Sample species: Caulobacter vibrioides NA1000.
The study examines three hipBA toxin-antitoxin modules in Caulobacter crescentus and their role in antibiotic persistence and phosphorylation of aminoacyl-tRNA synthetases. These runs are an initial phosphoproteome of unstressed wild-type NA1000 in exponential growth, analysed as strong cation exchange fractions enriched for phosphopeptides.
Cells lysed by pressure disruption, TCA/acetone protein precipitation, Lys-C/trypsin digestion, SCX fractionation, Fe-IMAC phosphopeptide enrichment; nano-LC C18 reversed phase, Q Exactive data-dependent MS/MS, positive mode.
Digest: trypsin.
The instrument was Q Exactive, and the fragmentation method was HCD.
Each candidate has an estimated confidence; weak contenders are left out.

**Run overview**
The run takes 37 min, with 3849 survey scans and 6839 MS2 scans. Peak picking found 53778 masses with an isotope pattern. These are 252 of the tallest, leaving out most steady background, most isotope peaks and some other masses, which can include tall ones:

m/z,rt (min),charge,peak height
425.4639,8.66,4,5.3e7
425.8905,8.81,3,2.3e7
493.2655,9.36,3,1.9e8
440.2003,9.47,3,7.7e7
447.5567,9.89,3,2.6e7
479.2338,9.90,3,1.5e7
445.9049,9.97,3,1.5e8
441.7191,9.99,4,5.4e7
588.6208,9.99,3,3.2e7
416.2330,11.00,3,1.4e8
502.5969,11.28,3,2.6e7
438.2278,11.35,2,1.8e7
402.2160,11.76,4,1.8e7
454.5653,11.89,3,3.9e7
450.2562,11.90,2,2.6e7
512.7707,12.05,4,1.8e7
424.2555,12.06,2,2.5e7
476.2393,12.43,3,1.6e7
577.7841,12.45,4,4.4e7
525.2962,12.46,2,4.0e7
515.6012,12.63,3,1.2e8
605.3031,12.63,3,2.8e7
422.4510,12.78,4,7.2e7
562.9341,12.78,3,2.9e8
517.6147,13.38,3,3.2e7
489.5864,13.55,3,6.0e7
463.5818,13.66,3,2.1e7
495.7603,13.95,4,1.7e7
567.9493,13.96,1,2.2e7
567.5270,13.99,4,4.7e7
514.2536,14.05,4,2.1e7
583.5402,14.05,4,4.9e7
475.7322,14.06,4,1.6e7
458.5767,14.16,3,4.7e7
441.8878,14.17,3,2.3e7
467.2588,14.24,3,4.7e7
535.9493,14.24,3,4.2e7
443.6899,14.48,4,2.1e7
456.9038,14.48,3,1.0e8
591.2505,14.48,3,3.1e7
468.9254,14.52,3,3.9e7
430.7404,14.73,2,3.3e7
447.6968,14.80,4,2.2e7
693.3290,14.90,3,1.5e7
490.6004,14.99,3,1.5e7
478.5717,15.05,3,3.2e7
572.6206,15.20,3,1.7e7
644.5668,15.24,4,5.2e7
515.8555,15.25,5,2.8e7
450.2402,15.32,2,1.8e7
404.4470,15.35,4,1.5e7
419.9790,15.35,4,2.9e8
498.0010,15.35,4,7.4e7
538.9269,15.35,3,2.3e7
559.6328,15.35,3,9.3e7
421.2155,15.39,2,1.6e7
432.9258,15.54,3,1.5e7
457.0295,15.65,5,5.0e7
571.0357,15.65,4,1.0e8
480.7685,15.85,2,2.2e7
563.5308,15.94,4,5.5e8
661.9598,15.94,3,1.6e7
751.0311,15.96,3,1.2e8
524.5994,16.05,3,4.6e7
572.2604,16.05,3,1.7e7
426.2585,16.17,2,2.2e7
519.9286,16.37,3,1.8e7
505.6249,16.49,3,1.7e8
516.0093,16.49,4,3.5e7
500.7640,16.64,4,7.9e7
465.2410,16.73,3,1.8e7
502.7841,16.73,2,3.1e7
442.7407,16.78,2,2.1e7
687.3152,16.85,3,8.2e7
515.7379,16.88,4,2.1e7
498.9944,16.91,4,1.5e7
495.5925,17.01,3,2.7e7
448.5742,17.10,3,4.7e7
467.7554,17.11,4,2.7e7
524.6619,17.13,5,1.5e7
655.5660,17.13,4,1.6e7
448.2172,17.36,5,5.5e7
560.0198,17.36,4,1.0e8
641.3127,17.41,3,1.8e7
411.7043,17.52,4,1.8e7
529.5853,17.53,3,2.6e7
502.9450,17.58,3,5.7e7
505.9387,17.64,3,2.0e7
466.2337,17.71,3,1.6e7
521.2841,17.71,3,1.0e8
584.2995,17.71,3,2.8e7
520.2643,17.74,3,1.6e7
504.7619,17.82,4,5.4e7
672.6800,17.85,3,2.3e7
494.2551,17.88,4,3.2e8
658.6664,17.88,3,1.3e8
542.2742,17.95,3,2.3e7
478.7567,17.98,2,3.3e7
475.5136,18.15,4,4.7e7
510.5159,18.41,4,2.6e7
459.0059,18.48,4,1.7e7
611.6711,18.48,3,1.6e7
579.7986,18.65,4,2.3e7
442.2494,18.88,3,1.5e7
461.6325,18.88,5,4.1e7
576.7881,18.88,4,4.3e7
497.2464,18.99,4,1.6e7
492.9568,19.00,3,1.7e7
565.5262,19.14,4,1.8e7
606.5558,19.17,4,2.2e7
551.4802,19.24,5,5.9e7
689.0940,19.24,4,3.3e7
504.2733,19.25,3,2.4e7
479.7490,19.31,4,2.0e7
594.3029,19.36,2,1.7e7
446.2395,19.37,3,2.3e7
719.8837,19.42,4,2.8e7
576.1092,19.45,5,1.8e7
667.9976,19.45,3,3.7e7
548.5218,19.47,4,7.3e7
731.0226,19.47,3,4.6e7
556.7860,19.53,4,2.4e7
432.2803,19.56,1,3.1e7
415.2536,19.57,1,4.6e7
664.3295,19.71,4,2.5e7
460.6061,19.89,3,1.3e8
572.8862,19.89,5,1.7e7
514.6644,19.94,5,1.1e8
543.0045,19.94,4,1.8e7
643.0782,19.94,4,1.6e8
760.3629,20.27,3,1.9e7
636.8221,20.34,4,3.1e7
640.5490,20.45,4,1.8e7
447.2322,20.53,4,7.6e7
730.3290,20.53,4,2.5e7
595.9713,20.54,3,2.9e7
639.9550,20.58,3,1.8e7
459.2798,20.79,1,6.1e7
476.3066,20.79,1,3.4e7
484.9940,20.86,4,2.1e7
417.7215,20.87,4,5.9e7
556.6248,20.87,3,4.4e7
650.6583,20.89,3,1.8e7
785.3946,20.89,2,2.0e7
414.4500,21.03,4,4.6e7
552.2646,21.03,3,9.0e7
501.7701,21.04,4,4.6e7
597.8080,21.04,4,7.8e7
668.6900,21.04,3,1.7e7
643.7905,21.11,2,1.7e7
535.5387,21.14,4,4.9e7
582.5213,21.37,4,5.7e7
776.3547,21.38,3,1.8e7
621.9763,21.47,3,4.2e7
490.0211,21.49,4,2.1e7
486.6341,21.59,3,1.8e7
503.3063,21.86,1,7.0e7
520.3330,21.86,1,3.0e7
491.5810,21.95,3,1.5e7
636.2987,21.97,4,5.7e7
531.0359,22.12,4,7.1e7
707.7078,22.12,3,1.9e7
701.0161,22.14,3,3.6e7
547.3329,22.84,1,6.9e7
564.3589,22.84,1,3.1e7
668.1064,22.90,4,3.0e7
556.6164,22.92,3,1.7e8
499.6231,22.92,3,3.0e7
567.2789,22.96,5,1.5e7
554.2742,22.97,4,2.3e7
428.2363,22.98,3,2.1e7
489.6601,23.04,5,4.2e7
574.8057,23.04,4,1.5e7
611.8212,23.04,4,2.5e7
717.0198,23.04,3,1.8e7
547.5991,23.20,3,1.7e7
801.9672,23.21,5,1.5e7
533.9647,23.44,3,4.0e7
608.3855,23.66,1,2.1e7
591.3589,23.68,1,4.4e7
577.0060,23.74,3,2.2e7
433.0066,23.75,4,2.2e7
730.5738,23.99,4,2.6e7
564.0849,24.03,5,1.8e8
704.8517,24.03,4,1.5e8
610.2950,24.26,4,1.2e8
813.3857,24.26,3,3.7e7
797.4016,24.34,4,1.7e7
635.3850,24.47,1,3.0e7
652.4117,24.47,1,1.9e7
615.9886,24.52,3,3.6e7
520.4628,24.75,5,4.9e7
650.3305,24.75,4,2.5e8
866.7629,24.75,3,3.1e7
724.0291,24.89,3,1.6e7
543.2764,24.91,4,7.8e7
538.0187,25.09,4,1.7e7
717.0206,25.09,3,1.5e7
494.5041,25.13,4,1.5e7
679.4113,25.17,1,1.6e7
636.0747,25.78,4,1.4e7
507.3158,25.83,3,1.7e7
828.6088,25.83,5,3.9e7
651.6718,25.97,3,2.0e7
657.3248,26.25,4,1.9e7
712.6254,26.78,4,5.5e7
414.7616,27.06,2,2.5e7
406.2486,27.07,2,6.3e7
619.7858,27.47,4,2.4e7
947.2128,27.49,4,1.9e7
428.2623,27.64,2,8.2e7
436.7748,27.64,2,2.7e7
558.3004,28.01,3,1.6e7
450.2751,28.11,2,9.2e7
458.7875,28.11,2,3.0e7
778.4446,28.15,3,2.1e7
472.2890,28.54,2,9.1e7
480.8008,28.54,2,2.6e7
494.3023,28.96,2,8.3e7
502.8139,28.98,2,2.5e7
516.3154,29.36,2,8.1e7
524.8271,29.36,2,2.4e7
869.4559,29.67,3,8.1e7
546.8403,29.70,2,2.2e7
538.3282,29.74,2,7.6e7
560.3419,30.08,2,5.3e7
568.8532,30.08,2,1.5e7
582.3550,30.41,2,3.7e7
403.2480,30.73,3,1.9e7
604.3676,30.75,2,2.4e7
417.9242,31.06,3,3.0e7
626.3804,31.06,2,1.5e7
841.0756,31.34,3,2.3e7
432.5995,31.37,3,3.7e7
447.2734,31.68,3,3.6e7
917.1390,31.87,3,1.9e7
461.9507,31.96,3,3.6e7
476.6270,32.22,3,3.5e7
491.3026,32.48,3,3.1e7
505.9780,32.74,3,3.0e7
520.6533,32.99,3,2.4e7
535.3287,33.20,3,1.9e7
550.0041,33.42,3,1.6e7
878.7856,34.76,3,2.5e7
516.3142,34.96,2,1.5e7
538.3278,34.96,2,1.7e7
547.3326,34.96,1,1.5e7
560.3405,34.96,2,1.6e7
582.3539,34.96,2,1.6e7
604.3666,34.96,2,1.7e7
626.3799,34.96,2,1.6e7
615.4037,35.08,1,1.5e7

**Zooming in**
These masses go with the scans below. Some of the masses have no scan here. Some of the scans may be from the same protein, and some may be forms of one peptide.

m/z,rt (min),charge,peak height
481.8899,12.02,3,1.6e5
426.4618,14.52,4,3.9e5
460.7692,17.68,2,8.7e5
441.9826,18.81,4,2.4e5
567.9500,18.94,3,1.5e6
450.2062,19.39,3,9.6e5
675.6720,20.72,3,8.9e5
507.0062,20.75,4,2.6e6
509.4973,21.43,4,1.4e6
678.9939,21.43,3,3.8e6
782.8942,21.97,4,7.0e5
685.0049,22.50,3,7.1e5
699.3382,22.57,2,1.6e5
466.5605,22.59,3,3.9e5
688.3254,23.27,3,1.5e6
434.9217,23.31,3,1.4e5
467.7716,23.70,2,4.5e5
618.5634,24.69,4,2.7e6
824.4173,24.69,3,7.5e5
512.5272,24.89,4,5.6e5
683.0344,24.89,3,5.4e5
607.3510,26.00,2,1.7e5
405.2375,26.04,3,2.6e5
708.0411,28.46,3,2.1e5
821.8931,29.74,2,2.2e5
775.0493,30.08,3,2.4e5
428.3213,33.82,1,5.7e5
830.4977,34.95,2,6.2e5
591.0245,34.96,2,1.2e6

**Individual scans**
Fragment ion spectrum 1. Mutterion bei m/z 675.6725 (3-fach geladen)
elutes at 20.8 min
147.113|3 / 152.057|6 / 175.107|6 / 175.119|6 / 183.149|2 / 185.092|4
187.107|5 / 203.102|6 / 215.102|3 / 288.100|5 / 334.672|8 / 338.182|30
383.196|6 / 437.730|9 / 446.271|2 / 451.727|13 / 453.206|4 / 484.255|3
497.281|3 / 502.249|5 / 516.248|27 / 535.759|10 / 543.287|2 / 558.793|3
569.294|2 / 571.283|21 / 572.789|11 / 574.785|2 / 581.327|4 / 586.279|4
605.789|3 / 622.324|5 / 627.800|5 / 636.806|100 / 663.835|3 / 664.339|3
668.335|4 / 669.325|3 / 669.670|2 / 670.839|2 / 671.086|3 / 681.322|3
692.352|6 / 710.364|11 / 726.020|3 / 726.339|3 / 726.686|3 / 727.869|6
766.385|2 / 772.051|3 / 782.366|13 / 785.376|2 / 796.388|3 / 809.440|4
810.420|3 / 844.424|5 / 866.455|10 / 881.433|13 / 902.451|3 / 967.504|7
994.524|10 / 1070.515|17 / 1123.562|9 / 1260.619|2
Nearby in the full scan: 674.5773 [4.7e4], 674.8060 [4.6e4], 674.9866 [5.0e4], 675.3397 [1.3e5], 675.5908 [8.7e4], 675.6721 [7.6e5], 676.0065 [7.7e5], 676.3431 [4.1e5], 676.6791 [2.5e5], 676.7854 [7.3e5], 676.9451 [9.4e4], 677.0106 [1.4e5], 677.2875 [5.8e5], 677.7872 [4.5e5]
Fragment assignments:
ion	m/z
y2	338.182
b9^2	516.248
b5	571.283
b8^2	451.727
y7	881.433
y6	782.366
b10^2	572.789
y8	994.524
y9	1123.562
b6^2	334.672
b7^2	383.196
y12^2	727.869
y1	175.119
b11^2	622.324
b15^2	844.424
b6	668.335
y3	453.206
b12-17^2	664.339
y5	681.322
b8	902.451
b12-18^2	663.835
a5	543.287
precursor-18^3	669.670
y10	1260.619
Assignment: SRTPEPPHEIVTLDDYR (very strong)

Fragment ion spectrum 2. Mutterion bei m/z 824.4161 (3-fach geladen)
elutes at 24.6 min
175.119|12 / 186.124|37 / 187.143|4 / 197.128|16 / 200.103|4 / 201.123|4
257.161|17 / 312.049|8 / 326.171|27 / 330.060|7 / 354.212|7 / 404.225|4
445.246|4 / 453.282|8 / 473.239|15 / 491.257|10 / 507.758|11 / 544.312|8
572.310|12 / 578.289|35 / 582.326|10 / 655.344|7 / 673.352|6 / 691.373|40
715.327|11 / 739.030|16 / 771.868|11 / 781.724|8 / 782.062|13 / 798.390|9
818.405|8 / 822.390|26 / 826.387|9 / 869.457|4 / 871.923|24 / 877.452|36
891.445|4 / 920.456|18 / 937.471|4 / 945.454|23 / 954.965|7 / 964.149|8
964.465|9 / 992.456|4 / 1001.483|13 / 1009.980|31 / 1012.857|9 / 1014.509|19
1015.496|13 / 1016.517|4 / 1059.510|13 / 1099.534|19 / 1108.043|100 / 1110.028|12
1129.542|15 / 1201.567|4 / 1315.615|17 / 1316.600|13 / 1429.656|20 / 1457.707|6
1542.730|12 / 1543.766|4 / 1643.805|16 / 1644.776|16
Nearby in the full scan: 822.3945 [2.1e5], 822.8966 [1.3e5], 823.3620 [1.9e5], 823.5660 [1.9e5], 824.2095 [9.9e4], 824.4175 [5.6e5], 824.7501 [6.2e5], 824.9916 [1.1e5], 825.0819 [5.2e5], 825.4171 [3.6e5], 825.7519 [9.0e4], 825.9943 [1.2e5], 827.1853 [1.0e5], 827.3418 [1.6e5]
Fragment assignments:
ion	m/z
y20^2	1108.043
y7	691.373
int. GK	186.124
y8	877.452
y6	578.289
y18^2	1009.980
int. PVE	326.171
y15^2	822.390
y16^2	871.923
y17^2	945.454
y13	1429.656
y9	1014.509
y20-17^2	1099.534
b3	257.161
y12	1315.615
y20^3	739.030
int. PV	197.128
int. PVEF	473.239
y10	1129.542
y19^2	1059.510
y21^3 13C	782.062
y1	175.119
int. PVEFV	572.310
y14	1542.730
y9^2	507.758
y14^2	771.868
y13^2	715.327
b6	582.326
y5	491.257
precursor-18^3	818.405
b5	453.282
y21^3	781.724
b4	354.212
int. PVEFVT	673.352
int. VT	201.123
y4	404.225
Assignment: AGKPVEFVTLNGEDHWLSSGATR (very strong)

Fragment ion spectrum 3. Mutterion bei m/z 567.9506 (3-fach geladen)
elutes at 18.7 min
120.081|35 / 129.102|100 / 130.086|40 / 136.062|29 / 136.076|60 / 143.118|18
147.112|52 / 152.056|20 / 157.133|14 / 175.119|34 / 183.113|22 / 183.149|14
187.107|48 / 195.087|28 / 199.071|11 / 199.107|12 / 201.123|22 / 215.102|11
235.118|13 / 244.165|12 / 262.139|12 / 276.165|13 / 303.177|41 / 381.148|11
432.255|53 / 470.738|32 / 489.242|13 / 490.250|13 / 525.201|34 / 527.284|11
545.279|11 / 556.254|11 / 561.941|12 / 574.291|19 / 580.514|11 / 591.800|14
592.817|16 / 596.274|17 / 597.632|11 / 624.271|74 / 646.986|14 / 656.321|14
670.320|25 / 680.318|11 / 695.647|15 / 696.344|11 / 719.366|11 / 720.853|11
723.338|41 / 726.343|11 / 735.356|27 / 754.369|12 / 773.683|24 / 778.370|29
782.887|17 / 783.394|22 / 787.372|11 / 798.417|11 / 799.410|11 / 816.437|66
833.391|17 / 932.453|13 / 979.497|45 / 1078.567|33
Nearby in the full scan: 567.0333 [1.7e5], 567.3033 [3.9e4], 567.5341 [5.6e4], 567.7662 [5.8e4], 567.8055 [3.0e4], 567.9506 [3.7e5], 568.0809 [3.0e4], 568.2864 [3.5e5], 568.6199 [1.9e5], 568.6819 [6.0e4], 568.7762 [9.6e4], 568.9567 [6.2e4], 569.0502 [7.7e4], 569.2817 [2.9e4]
Fragment assignments:
ion	m/z
y1-18	129.102
b7	624.271
y7	816.437
Imm-Y	136.076
y1	147.112
y8	979.497
b8	723.338
y1-17	130.086
Imm-F	120.081
b6	525.201
y9	1078.567
b15^2	778.370
b2	195.087
y15^2 13C	783.394
a7	596.274
y15^2	782.887
y8^2	490.250
y14^2	754.369
y2	262.139
precursor-18^3	561.941
b14^2	720.853
b4	381.148
y7-17	799.410
y7-18	798.417
Assignment: HGADSGVVYPRGPFDK (very strong)

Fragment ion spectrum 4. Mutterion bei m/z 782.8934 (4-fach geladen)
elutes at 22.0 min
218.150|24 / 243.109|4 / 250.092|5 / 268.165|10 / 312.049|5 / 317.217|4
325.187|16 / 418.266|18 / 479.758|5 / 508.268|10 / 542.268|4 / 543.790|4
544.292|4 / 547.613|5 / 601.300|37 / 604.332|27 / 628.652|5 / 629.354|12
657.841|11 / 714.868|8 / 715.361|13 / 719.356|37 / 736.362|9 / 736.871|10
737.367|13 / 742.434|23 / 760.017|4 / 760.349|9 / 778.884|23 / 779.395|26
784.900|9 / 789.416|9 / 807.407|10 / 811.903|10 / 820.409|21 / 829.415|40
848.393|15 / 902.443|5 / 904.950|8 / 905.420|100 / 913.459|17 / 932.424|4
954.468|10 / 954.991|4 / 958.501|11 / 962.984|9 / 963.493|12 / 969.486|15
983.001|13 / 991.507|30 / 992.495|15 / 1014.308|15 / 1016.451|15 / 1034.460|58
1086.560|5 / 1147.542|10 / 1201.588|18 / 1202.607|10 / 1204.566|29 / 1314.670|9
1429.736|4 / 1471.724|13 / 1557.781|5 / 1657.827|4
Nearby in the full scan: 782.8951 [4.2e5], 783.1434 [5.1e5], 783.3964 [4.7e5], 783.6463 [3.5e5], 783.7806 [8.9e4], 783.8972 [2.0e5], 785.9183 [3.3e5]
Fragment assignments:
ion	m/z
y9	905.420
y10	1034.460
b16^2	829.415
b12^2	601.300
y7	719.356
b20^2	991.507
y12	1204.566
y6	604.332
y2	218.150
b15^2	778.884
b7	742.434
b16-18^2	820.409
y4	418.266
b12	1201.588
b18^2	913.459
int. PAVG	325.187
y10-18	1016.451
y8	848.393
b20-17^2	983.001
y15^2 13C2	737.367
y15	1471.724
b19^2 13C	963.493
b6	629.354
b9	958.501
b13^2	657.841
b10^2	508.268
int. PAV	268.165
y15^2 13C	736.871
y11	1147.542
y15^2	736.362
b19^2	962.984
b13	1314.670
b18-17^2	904.950
b14^2	714.868
b9^2	479.758
b11	1086.560
b11^2 13C	544.292
b16	1657.827
y3	317.217
b11^2	543.790
int. NQ	243.109
Assignment: ALHHGLITDGADLNQTPAVGIEGEDGETVAK (very strong)

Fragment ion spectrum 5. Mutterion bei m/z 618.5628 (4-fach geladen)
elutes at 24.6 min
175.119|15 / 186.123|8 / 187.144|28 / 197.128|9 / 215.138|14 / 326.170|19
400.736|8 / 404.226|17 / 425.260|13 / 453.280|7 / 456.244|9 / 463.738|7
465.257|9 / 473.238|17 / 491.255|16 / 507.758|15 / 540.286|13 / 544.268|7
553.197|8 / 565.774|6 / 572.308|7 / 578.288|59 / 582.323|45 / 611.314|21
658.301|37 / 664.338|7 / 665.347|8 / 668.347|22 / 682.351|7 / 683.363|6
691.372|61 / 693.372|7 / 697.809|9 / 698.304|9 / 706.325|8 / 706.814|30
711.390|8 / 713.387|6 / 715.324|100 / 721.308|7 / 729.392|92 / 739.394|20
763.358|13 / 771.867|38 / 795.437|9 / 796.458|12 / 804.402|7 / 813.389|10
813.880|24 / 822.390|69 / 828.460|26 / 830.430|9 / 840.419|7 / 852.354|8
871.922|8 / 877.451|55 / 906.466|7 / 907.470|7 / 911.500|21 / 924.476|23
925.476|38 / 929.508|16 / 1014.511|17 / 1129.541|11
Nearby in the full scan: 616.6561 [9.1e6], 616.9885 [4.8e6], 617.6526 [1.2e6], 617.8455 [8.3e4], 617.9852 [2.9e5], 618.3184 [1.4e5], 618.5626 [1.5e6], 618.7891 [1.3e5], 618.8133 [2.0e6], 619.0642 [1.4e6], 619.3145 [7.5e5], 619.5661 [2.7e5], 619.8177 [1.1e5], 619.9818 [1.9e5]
The same neutral mass as scan 2, at another charge and at about the same time. Shared peaks include scan 2's y8, y9, y9^2, y10, y13^2, y14^2, y15^2 and y16^2.
Fragment assignments:
ion	m/z
y13^2	715.324
b7	729.392
y15^2	822.390
y7	691.372
y6	578.288
y8	877.451
b6	582.323
y14^2	771.867
y12^2	658.301
y13-17^2	706.814
int. TL-28	187.144
b8	828.460
y15-17^2	813.880
b9-18	911.500
int. PVE	326.170
y4	404.226
y9	1014.511
int. PVEF	473.238
y5	491.255
b9	929.508
y9^2	507.758
y1	175.119
int. TL	215.138
y14-17^2	763.358
y10	1129.541
y15-18^2	813.389
b9^2	465.257
int. PV	197.128
y16^2	871.922
int. GK	186.123
y13-18^2	706.325
b5	453.280
int. PVEFV	572.308
Assignment: AGKPVEFVTLNGEDHWLSSGATR (very strong)
Probably co-isolated: ELDRPALEWAQDHLR [z=3] - y3 425.260, y4 540.286, b5 611.314, y5 668.347, b6 682.351, b7 795.437, b8 924.476

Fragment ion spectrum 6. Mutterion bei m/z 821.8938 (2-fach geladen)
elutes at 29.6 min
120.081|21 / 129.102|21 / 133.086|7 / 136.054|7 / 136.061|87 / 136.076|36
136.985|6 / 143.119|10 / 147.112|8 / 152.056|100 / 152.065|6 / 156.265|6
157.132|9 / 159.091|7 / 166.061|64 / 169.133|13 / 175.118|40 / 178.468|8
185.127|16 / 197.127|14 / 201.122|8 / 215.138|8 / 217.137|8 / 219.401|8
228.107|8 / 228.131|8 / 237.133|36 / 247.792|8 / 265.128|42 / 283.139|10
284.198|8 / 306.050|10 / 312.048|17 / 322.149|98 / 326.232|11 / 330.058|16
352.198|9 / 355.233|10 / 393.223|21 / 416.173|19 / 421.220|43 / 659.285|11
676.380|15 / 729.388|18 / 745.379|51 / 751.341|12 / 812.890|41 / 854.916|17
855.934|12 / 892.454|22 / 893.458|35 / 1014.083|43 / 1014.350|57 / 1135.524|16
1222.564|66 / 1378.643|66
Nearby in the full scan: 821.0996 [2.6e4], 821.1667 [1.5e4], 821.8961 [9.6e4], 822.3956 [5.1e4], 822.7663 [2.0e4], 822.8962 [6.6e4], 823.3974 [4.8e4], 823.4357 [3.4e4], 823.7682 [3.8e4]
Fragment assignments:
ion	m/z
precursor-18^2	812.890
y1	175.118
Imm-F	120.081
Assignment: ERGTM(ox)AFERGSVMR (very weak) or ERGTMAFERGSVM(ox)R (very weak)

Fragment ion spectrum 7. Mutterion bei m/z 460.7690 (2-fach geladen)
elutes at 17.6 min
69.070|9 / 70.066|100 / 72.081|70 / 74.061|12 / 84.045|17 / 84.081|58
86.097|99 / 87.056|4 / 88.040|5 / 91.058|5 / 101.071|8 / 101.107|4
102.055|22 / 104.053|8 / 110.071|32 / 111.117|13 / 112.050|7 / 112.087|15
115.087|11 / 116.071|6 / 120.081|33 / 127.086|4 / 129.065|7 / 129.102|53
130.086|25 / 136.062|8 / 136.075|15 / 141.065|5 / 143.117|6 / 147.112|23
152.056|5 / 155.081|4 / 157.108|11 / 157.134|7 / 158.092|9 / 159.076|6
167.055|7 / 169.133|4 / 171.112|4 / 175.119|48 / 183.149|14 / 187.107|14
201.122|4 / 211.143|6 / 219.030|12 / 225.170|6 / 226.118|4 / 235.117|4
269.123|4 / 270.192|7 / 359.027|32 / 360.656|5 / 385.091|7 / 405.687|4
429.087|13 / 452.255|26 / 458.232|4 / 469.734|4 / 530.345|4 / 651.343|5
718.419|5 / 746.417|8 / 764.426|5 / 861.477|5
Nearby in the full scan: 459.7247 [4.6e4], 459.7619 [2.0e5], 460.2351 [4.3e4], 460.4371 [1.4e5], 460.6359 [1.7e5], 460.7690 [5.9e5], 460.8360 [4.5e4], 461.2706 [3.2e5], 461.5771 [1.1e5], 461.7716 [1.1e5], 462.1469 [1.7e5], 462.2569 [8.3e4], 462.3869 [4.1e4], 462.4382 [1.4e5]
Fragment assignments:
ion	m/z
Imm-L/I	86.097
y1	175.119
Imm-F	120.081
precursor-17^2	452.255
Imm-E	102.055
Imm-E-18	84.045
Imm-R-17	112.087
y1-18	157.108
y1-17	158.092
b6	746.417
b2	270.192
y6	764.426
y5	651.343
a6	718.419
b4	530.345
Assignment: RILFSER (strong)

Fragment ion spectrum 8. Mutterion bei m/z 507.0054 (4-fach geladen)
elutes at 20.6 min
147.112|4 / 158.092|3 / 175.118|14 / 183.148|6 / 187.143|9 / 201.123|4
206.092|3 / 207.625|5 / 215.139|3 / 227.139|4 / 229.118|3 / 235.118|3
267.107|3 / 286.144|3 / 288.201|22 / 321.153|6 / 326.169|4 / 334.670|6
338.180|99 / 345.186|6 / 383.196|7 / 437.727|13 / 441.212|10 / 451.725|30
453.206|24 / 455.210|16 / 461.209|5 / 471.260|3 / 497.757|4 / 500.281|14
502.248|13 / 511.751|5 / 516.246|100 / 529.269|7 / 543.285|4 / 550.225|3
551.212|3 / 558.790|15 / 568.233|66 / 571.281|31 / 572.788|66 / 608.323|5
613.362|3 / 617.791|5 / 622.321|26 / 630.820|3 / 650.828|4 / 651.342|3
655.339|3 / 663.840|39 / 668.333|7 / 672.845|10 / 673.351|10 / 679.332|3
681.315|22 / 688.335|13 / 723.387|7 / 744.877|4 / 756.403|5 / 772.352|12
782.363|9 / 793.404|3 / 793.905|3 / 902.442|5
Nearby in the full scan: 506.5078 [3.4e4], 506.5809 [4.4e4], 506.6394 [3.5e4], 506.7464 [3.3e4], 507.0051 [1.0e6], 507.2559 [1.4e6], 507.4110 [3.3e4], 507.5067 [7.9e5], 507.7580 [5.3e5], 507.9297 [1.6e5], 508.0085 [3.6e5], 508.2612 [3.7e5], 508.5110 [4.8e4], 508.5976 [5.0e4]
The same neutral mass as scan 1, at another charge and at about the same time. The peaks in common include that scan's b9^2, b10^2, b11^2, y1, y2, y3, y5 and y6.
Fragment assignments:
ion	m/z
b9^2	516.246
y2	338.180
y4	568.233
b10^2	572.788
b12-18^2	663.840
b5	571.281
b8^2	451.725
b11^2	622.321
y3	453.206
y5	681.315
y1	175.118
b12^2 13C	673.351
b12^2	672.845
int. TL-28	187.143
y6	782.363
b6	668.333
b7^2	383.196
b6^2	334.670
b3	345.186
y2-17	321.153
int. EPPH	461.209
b8	902.442
a5	543.285
y8^2	497.757
int. VT	201.123
y4-18	550.225
int. TL	215.139
y1-17	158.092
int. HE	267.107
int. PH	235.118
int. LD	229.118
y11^2	679.332
b5^2	286.144
y4-17	551.212
Assignment: SRTPEPPHEIVTLDDYR (very strong)

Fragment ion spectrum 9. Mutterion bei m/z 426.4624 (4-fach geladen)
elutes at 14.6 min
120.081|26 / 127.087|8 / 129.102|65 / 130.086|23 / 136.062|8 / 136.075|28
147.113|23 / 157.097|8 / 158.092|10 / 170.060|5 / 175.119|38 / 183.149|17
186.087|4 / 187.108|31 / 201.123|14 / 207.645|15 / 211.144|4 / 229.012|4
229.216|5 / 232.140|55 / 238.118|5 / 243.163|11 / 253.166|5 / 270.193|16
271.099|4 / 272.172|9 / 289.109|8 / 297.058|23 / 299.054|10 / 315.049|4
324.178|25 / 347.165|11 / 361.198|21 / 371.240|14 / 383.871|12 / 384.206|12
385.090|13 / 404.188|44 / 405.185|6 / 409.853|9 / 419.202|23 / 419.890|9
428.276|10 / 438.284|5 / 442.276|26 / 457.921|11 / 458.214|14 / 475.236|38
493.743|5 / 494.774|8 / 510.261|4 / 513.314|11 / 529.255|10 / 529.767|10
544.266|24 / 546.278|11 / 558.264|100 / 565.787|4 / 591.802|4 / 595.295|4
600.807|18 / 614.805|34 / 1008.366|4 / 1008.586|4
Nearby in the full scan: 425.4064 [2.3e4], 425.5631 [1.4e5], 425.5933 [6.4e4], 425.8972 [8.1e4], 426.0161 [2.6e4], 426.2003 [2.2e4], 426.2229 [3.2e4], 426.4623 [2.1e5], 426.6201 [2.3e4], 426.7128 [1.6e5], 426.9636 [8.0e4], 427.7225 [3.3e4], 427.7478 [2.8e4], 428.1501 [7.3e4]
Fragment assignments:
ion	m/z
b9^2	558.264
y2	232.140
y4	404.188
y1	175.119
b10^2	614.805
Imm-F	120.081
b3	419.202
y3	347.165
y1-17	158.092
y10^2	529.767
y5^2	238.118
b8^2	493.743
Assignment: FRDPENRAELAGDGR (very strong)

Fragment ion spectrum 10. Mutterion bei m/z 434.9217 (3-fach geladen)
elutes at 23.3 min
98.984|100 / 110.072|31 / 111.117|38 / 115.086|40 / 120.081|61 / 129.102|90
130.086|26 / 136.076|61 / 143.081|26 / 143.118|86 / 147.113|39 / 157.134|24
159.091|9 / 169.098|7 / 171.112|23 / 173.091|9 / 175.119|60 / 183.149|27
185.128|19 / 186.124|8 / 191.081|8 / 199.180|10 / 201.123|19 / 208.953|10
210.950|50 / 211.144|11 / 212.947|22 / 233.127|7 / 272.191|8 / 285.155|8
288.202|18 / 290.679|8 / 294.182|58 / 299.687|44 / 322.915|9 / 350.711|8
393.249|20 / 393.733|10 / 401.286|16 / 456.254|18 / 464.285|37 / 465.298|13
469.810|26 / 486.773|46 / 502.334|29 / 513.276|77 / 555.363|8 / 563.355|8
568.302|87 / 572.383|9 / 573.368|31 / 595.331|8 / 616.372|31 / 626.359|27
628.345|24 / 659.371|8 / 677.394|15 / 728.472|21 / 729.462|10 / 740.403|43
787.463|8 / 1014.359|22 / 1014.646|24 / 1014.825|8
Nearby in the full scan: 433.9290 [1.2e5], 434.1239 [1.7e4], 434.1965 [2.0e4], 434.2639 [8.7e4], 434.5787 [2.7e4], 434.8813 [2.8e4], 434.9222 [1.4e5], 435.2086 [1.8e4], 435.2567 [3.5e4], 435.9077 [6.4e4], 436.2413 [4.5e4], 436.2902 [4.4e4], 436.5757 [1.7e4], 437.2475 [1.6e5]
Fragment assignments:
ion	m/z
y1-18	129.102
b5	513.276
Imm-F	120.081
y2	294.182
b7	740.403
y1	147.113
y4	464.285
b6	626.359
y1-17	130.086
y3	393.249
b4	456.254
y6	677.394
y11^2	595.331
int. GLN	285.155
y5	563.355
Assignment: LRADGLNVAVFK (very strong)

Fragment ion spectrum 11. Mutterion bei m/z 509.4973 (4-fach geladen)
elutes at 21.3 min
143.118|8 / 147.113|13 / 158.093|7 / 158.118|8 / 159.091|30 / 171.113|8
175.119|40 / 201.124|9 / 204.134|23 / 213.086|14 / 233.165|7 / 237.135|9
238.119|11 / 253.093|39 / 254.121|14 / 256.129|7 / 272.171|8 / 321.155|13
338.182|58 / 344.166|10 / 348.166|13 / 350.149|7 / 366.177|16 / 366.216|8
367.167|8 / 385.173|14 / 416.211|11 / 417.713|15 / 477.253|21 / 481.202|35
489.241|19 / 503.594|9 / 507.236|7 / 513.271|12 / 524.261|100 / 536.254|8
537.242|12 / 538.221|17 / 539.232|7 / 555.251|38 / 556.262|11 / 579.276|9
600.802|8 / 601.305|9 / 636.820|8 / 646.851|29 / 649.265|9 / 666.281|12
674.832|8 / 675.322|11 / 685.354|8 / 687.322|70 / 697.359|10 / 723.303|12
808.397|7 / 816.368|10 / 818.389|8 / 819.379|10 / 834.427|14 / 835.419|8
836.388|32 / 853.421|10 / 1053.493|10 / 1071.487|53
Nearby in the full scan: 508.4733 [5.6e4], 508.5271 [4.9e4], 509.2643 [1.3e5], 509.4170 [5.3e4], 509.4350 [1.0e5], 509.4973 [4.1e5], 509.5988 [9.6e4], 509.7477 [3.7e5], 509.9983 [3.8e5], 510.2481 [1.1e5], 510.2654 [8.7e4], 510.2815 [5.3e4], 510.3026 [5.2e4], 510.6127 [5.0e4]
Fragment assignments:
ion	m/z
y3	524.261
y4	687.322
y2	338.182
y8	1071.487
y1	175.119
b2	253.093
b4	481.202
b8	836.388
Imm-W	159.091
b5	538.221
b3	366.177
int. PGTE	385.173
y3-17^2	254.121
y2-17	321.155
b3-18	348.166
b6	666.281
b7	723.303
int. PGT-18	238.119
y5	816.368
y4^2	344.166
b12-18^2	601.305
b6-17	649.265
b13^2	674.832
y11^2	685.354
b8-18	818.389
int. GL-28	143.118
y8^2	536.254
int. GL	171.113
int. PGT	256.129
y3-17	507.236
int. YW	350.149
y1-17	158.093
a8	808.397
Assignment: HDLDGQGLKPGTEYWYR (very strong)

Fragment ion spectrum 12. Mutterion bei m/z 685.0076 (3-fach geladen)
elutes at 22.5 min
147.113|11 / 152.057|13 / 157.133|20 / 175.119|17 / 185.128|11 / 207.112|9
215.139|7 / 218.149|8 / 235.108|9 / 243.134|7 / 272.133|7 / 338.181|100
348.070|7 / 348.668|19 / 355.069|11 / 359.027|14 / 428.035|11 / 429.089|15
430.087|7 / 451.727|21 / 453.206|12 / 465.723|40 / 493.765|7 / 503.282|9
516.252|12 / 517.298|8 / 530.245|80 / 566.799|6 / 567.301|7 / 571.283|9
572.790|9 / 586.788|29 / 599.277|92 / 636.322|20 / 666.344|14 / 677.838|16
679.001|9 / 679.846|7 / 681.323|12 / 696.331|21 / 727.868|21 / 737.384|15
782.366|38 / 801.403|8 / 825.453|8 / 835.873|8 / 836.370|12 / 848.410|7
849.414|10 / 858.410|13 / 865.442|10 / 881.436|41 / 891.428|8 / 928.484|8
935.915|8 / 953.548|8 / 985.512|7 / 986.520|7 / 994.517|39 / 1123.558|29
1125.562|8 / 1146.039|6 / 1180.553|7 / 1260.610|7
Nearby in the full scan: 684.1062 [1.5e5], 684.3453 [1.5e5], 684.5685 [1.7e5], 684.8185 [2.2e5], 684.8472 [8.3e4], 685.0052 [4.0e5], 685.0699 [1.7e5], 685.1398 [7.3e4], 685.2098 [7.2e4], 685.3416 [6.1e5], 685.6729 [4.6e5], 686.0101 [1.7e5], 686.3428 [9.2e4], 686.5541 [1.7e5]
Against scan 1, the neutral mass is about 28.01 Da heavier. Recurring here: scan 1's y3, y5, y6, y7, y8, y9, y10 and y12^2. Shifted by that mass, divided by the ion's charge: scan 1's b5 to 599.277, b6 to 696.331, b6^2 to 348.668, b8^2 to 465.723, b9^2 to 530.245.
Fragment assignments:
ion	m/z
y2	338.181
b5	599.277
b9^2	530.245
y7	881.436
b8^2	465.723
y8	994.517
y6	782.366
b10^2	586.788
y9	1123.558
b6	696.331
y12^2	727.868
b11^2	636.322
b6^2	348.668
y1	175.119
b12-18^2	677.838
b15^2	858.410
y3	453.206
y5	681.323
b15-18^2	849.414
precursor-18^3	679.001
a5	571.283
y15^2	891.428
int. TL	215.139
y10	1260.610
int. EI	243.134
b2	272.133
Assignment: (fo)-SRTPEPPHEIVTLDDYR (moderate)

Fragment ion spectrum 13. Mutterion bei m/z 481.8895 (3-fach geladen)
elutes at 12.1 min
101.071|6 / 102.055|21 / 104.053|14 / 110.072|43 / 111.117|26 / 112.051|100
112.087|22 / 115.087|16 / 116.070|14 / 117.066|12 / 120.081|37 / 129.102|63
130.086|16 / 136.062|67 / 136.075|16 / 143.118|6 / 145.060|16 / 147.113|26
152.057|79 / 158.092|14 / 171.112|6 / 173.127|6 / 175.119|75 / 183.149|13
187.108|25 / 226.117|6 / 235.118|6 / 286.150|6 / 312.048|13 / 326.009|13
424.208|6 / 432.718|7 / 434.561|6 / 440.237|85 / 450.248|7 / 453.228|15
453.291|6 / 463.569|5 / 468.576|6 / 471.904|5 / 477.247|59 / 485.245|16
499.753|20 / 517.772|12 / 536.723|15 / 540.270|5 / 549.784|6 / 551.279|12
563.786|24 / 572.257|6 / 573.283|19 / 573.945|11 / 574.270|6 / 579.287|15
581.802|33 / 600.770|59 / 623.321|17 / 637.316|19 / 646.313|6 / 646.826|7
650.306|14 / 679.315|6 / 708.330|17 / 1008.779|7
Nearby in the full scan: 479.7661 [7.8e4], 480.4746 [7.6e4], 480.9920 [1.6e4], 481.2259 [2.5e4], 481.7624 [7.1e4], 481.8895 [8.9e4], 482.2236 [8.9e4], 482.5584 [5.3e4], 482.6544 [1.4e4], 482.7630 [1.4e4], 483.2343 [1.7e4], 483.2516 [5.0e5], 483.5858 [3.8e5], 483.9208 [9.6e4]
Fragment assignments: -
Assignment: none found

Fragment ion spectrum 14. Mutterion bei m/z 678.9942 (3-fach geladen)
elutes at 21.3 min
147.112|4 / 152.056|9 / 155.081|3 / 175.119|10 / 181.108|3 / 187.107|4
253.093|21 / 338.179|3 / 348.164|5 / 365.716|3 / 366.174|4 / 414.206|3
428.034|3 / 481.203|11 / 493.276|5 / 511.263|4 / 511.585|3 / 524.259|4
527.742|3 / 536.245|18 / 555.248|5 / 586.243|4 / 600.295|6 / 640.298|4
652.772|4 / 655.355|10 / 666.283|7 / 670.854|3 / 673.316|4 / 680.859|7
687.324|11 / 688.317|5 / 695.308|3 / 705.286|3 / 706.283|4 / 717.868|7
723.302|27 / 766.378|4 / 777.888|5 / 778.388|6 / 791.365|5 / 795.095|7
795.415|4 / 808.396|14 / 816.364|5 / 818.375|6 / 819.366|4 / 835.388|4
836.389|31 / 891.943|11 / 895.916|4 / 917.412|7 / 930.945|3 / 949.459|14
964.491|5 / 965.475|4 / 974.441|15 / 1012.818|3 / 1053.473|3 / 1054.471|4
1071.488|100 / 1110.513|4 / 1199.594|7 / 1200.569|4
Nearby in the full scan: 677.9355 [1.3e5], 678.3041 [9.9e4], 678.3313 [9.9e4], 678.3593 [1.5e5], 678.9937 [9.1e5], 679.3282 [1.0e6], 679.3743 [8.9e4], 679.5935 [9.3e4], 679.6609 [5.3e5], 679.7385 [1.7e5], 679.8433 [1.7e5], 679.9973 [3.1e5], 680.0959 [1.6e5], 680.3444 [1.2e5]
Same neutral mass as scan 11, in a different charge state and at about the same time. Shared peaks include scan 11's b8, y1, y2, y3, y4, y5, y8 and y8^2.
Fragment assignments:
ion	m/z
y8	1071.488
b8	836.389
b7	723.302
b2	253.093
y8^2	536.245
y7	974.441
y16^2	949.459
a8	808.396
y15^2	891.943
b4	481.203
y4	687.324
y1	175.119
y6	917.412
b6	666.283
y9	1199.594
b8-18	818.375
y9^2	600.295
y13^2 13C	778.388
b9	964.491
y13^2	777.888
b3-18	348.164
y5	816.364
b8-17	819.366
precursor-17^3	673.316
y3	524.259
b7-17	706.283
y8-17	1054.471
b3	366.174
int. PG	155.081
y8-17^2	527.742
y2	338.179
y8-18	1053.473
a7	695.308
b7-18	705.286
Assignment: HDLDGQGLKPGTEYWYR (very strong)

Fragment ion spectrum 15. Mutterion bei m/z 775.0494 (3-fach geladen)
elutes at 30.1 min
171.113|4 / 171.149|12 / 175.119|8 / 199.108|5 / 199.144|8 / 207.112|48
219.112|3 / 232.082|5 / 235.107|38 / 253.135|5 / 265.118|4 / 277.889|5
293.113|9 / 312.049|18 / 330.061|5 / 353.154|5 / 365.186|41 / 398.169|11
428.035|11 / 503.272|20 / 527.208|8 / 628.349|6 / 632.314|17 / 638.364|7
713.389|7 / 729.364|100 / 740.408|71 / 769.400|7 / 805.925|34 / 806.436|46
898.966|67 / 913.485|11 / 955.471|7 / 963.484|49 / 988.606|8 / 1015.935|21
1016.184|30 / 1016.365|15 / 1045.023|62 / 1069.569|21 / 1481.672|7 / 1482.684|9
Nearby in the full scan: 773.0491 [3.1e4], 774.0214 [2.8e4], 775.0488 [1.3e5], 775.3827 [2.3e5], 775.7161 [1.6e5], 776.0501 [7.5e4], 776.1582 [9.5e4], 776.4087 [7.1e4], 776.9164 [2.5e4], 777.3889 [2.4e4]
Fragment assignments:
ion	m/z
y6	729.364
y13^2	740.408
y15^2	898.966
y17^2	1045.023
y16^2	963.484
a2	207.112
y6^2	365.186
b2	235.107
y14^2	805.925
y4	503.272
y5	632.314
y8	913.485
b3	398.169
int. YE	293.113
b12 13C	1482.684
y1	175.119
b4	527.208
int. PIREAA	638.364
b12	1481.672
int. YE-28	265.118
Assignment: AYYEWMPIREAALPEAAWR (very strong)

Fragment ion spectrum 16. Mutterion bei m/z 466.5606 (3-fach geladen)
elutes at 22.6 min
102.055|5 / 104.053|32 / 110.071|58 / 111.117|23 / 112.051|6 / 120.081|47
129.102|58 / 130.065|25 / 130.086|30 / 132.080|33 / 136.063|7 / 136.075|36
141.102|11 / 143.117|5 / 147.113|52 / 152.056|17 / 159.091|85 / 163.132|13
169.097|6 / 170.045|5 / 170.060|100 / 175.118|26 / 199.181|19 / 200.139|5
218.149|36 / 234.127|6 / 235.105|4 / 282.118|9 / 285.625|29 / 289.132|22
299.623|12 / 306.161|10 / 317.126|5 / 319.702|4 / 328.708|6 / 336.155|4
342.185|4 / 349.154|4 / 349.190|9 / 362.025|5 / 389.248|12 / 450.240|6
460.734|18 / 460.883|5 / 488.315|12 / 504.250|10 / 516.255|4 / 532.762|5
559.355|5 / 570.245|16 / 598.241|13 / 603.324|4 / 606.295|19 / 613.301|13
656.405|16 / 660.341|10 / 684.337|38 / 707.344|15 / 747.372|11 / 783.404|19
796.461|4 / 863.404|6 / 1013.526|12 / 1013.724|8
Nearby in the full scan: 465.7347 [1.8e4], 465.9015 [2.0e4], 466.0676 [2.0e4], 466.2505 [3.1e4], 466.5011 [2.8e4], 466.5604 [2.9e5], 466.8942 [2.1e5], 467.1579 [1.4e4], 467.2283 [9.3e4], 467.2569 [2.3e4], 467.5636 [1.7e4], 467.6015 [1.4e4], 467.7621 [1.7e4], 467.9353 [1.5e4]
Fragment assignments:
ion	m/z
Imm-W	159.091
y1-18	129.102
Imm-H	110.071
y1	147.113
Imm-F	120.081
y6	684.337
Imm-Y	136.075
y2	218.149
Imm-M	104.053
y1-17	130.086
y11^2	606.295
y7	783.404
y8^2	460.734
y5	613.301
a2	306.161
y9^2	504.250
y3	349.190
int. GSH	282.118
y4	450.240
precursor-17^3	460.883
y2-18	200.139
y10^2	532.762
int. AYT	336.155
int. AY	235.105
Assignment: WFGSHVAYTMAK (very strong)

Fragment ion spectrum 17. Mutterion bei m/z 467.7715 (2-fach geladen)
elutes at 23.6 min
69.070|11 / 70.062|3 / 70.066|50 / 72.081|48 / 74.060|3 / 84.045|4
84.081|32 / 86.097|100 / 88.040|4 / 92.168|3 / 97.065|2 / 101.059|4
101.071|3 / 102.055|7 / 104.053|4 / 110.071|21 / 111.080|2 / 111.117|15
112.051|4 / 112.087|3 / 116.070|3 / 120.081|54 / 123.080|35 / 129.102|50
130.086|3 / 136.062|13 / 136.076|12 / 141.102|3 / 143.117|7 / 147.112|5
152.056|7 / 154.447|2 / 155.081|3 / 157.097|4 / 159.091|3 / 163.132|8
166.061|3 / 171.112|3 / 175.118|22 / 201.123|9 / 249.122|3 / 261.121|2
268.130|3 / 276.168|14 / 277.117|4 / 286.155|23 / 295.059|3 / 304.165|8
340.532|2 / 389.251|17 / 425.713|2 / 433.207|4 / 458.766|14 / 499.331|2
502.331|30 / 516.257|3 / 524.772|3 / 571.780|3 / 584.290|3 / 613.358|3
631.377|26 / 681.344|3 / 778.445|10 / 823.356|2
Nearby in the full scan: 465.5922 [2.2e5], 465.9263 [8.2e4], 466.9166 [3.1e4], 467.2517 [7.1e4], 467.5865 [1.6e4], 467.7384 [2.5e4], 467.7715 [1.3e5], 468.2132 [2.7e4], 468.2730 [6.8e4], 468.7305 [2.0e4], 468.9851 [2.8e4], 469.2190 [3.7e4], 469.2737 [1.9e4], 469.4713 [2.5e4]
Fragment assignments:
ion	m/z
Imm-L/I	86.097
Imm-F	120.081
a1	129.102
y4	502.331
y5	631.377
b2-18	286.155
y1	175.118
y3	389.251
precursor-18^2	458.766
y2	276.168
y6	778.445
b2	304.165
Imm-E	102.055
b3	433.207
Imm-E-18	84.045
int. FE	277.117
Imm-T	74.060
int. FE-28	249.122
Imm-R-17	112.087
Assignment: K(fo)FEILTR (weak) or (fo)-KFEILTR (very weak)

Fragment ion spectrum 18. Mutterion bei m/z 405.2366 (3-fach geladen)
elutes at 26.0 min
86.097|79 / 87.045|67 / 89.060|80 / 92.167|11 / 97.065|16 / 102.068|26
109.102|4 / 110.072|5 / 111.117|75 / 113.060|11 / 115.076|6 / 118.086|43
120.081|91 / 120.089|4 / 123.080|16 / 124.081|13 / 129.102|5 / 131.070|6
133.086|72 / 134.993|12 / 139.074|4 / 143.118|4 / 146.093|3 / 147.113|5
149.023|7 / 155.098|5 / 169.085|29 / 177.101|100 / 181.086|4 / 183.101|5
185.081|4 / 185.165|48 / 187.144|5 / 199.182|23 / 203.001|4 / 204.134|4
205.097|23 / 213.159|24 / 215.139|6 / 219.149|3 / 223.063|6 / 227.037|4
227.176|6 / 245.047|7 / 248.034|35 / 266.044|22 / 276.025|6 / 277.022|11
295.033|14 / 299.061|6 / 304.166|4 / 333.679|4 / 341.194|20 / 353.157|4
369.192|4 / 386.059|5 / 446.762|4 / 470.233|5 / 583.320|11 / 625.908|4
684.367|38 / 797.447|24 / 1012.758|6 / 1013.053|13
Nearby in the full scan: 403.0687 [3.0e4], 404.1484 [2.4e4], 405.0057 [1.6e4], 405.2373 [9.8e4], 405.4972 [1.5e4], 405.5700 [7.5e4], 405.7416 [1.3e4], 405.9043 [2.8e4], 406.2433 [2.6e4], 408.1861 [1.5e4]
Fragment assignments:
ion	m/z
a2	177.101
Imm-F	120.081
Imm-L/I	86.097
y6	684.367
y7	797.447
b2	205.097
y3	341.194
y5	583.320
y4	470.233
y1-18	129.102
Imm-H	110.072
y1	147.113
y2	204.134
y8-18^2	446.762
y6-18^2	333.679
b3	304.166
Assignment: GFVLLTLEHGK (very strong)

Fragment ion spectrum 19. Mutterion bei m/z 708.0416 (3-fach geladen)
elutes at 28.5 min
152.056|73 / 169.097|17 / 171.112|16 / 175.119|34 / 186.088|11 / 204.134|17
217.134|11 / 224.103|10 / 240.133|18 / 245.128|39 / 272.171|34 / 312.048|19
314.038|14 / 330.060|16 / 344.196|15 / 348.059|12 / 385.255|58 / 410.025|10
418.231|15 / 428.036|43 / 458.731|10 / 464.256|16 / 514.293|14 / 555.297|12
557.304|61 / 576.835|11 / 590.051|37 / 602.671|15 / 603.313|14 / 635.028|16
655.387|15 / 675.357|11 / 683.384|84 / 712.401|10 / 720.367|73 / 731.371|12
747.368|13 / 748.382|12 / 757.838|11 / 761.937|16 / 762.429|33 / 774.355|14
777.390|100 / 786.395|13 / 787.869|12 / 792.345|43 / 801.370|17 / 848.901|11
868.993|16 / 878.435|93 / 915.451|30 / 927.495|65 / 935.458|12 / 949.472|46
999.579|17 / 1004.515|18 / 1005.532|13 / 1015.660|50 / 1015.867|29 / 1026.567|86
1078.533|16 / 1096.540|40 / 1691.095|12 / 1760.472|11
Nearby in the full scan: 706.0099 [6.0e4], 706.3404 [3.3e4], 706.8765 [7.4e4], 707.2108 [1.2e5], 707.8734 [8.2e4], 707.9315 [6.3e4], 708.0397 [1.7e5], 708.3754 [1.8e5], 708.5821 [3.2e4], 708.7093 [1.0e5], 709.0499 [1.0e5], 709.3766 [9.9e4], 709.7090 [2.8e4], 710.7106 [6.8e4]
Fragment assignments:
ion	m/z
y7	777.390
y8	878.435
b9	1026.567
b6	683.384
y6	720.367
b8	927.495
y5	557.304
y3	385.255
y9	949.472
y10	1096.540
int. PF	245.128
y1	175.119
y2	272.171
b7-18	762.429
y10-18	1078.533
b8^2	464.256
int. VPF	344.196
a6	655.387
int. PF-28	217.134
int. QG	186.088
Assignment: LREQGVPFVFATGYGDLPR (very strong)

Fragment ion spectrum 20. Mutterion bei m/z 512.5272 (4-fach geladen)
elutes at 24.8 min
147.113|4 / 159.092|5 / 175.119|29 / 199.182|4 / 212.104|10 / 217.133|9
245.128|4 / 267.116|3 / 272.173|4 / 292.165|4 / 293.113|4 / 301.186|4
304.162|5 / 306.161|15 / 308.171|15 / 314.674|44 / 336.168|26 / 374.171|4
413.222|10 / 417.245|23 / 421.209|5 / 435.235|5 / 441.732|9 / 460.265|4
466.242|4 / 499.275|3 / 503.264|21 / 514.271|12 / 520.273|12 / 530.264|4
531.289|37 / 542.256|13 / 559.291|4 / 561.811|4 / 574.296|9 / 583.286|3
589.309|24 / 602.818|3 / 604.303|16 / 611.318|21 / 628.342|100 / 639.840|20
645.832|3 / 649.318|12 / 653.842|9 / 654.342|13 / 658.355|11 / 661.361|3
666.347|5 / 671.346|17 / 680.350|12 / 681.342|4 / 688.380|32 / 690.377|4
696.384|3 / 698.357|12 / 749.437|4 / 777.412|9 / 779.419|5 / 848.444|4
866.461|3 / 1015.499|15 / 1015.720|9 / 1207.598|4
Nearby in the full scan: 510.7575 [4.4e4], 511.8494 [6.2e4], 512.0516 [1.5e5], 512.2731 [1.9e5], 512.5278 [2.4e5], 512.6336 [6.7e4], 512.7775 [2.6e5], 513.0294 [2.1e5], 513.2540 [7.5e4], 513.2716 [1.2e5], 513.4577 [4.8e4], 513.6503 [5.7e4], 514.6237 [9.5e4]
Fragment assignments:
ion	m/z
y5	628.342
y5^2	314.674
y4	531.289
y1	175.119
y3	417.245
y5-17	611.318
b10^2	604.303
y5-17^2	306.161
b11^2 13C	654.342
b5	649.318
b4	520.273
int. PN	212.104
int. PF-28	217.133
b6	777.412
b11^2	653.842
b3	421.209
y2	304.162
int. PFEGV	530.264
int. PF	245.128
int. PFE	374.171
int. YE	293.113
b10	1207.598
b2	292.165
Assignment: KYEVEKPFEGVLPNLER (very strong)

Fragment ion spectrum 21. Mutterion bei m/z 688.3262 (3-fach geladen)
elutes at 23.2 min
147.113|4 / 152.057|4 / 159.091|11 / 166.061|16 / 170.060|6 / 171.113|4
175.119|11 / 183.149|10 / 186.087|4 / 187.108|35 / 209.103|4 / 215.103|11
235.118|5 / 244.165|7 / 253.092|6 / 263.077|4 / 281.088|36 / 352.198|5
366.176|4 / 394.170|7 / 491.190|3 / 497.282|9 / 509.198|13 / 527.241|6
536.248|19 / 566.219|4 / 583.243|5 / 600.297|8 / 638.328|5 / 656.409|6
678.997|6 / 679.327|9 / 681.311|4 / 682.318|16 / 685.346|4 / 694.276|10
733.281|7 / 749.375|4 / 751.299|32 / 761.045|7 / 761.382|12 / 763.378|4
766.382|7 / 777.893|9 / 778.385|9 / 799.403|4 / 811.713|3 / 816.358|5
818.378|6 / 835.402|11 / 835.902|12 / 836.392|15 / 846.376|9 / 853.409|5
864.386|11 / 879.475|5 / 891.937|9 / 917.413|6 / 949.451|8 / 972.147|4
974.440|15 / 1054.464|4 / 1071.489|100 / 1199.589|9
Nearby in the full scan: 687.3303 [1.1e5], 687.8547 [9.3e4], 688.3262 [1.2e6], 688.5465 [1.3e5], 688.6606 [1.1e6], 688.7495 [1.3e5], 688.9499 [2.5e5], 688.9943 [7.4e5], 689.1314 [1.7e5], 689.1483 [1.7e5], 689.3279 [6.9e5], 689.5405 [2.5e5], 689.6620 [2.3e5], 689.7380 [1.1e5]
Relative to scan 14, this peptide measures about 28.00 Da heavier. The peaks in common include scan 14's y7, y8, y8^2, y9, y9^2, y13^2, y15^2 and y16^2. Shifted by that mass: that scan's b2 to 281.088, b3 to 394.170, b4 to 509.198, b6 to 694.276, b7 to 751.299.
Fragment assignments:
ion	m/z
y8	1071.489
b2	281.088
b7	751.299
y8^2	536.248
precursor-18^3	682.318
b1	166.061
a8	836.392
y7	974.440
b4	509.198
y14^2 13C	835.902
y1	175.119
b8	864.386
y14^2	835.402
Imm-W	159.091
b6	694.276
y13^2	777.893
b8-18	846.376
y9	1199.589
y15^2	891.937
y16^2	949.451
y9^2	600.297
b7-18	733.281
b3	394.170
a2	253.092
y8-18^2	527.241
y6	917.413
y5	816.358
y8-17	1054.464
b5	566.219
b2-18	263.077
int. GL	171.113
a3	366.176
y12^2	749.375
int. GQ	186.087
y11^2	685.346
b4-18	491.190
Assignment: (fo)-HDLDGQGLKPGTEYWYR (strong)

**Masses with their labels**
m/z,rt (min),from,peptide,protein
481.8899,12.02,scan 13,unassigned,-
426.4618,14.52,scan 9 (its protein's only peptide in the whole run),FRDPENRAELAGDGR,von Willebrand factor type A domain protein (A0A0H3CDF5) (rests on one peptide)
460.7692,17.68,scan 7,RILFSER,uvrA
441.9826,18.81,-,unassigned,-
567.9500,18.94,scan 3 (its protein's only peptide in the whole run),HGADSGVVYPRGPFDK,Quinone oxidoreductase (A0A0H3C4H1) (rests on one peptide)
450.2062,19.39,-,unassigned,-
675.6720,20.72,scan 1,SRTPEPPHEIVTLDDYR,Alkaline phosphatase (A0A0H3C5Z5)
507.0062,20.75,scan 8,SRTPEPPHEIVTLDDYR,Alkaline phosphatase (A0A0H3C5Z5)
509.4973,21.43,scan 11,HDLDGQGLKPGTEYWYR,Alkaline phosphatase (A0A0H3C5Z5)
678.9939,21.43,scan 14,HDLDGQGLKPGTEYWYR,Alkaline phosphatase (A0A0H3C5Z5)
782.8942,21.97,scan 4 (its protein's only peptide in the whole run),ALHHGLITDGADLNQTPAVGIEGEDGETVAK,hfsH (rests on one peptide)
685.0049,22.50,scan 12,(fo)-SRTPEPPHEIVTLDDYR (uncertain),"Alkaline phosphatase (A0A0H3C5Z5), if the peptide is right"
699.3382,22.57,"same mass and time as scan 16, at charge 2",WFGSHVAYTMAK,Short chain dehydrogenase (A0A0H3C4I2)
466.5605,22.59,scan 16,WFGSHVAYTMAK,Short chain dehydrogenase (A0A0H3C4I2)
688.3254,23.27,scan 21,(fo)-HDLDGQGLKPGTEYWYR,Alkaline phosphatase (A0A0H3C5Z5)
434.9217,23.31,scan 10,LRADGLNVAVFK,DUF3576 domain-containing protein (A0A0H3CEJ8)
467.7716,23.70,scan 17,K(fo)FEILTR (site uncertain),thrS
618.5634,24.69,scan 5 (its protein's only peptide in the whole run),AGKPVEFVTLNGEDHWLSSGATR,Acylamino-acid-releasing enzyme (A0A0H3C6H0) (rests on one peptide)
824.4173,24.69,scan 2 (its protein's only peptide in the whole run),AGKPVEFVTLNGEDHWLSSGATR,Acylamino-acid-releasing enzyme (A0A0H3C6H0) (rests on one peptide)
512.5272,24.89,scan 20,KYEVEKPFEGVLPNLER,uvrA
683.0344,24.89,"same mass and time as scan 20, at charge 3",KYEVEKPFEGVLPNLER,uvrA
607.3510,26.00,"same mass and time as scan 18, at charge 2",GFVLLTLEHGK,Alkaline phosphatase (A0A0H3C5Z5)
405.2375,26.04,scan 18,GFVLLTLEHGK,Alkaline phosphatase (A0A0H3C5Z5)
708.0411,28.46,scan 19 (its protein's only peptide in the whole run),LREQGVPFVFATGYGDLPR,Response regulator receiver domain protein (A0A0H3C5Z8) (rests on one peptide)
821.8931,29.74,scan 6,ERGTM(ox)AFERGSVMR (only a guess),"DUF3576 domain-containing protein (A0A0H3CEJ8), if the peptide is right"
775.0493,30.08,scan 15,AYYEWMPIREAALPEAAWR,Alkaline phosphatase (A0A0H3C5Z5)
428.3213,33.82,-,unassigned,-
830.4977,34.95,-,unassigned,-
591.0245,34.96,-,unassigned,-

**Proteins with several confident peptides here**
- Scans 1, 8, 11, 14, 15, 18 and 21: 4 peptides of Alkaline phosphatase (CCNA_00487, A0A0H3C5Z5). These scans cover residues 100-116, 196-212, 273-291 and 514-524 of its 564 residues. Scan 12 may belong here too.
- Scans 7 and 20: 2 peptides of UvrABC system protein A (uvrA, A0A0H3CB72). These scans cover residues 252-258 and 375-391 of its 968 residues.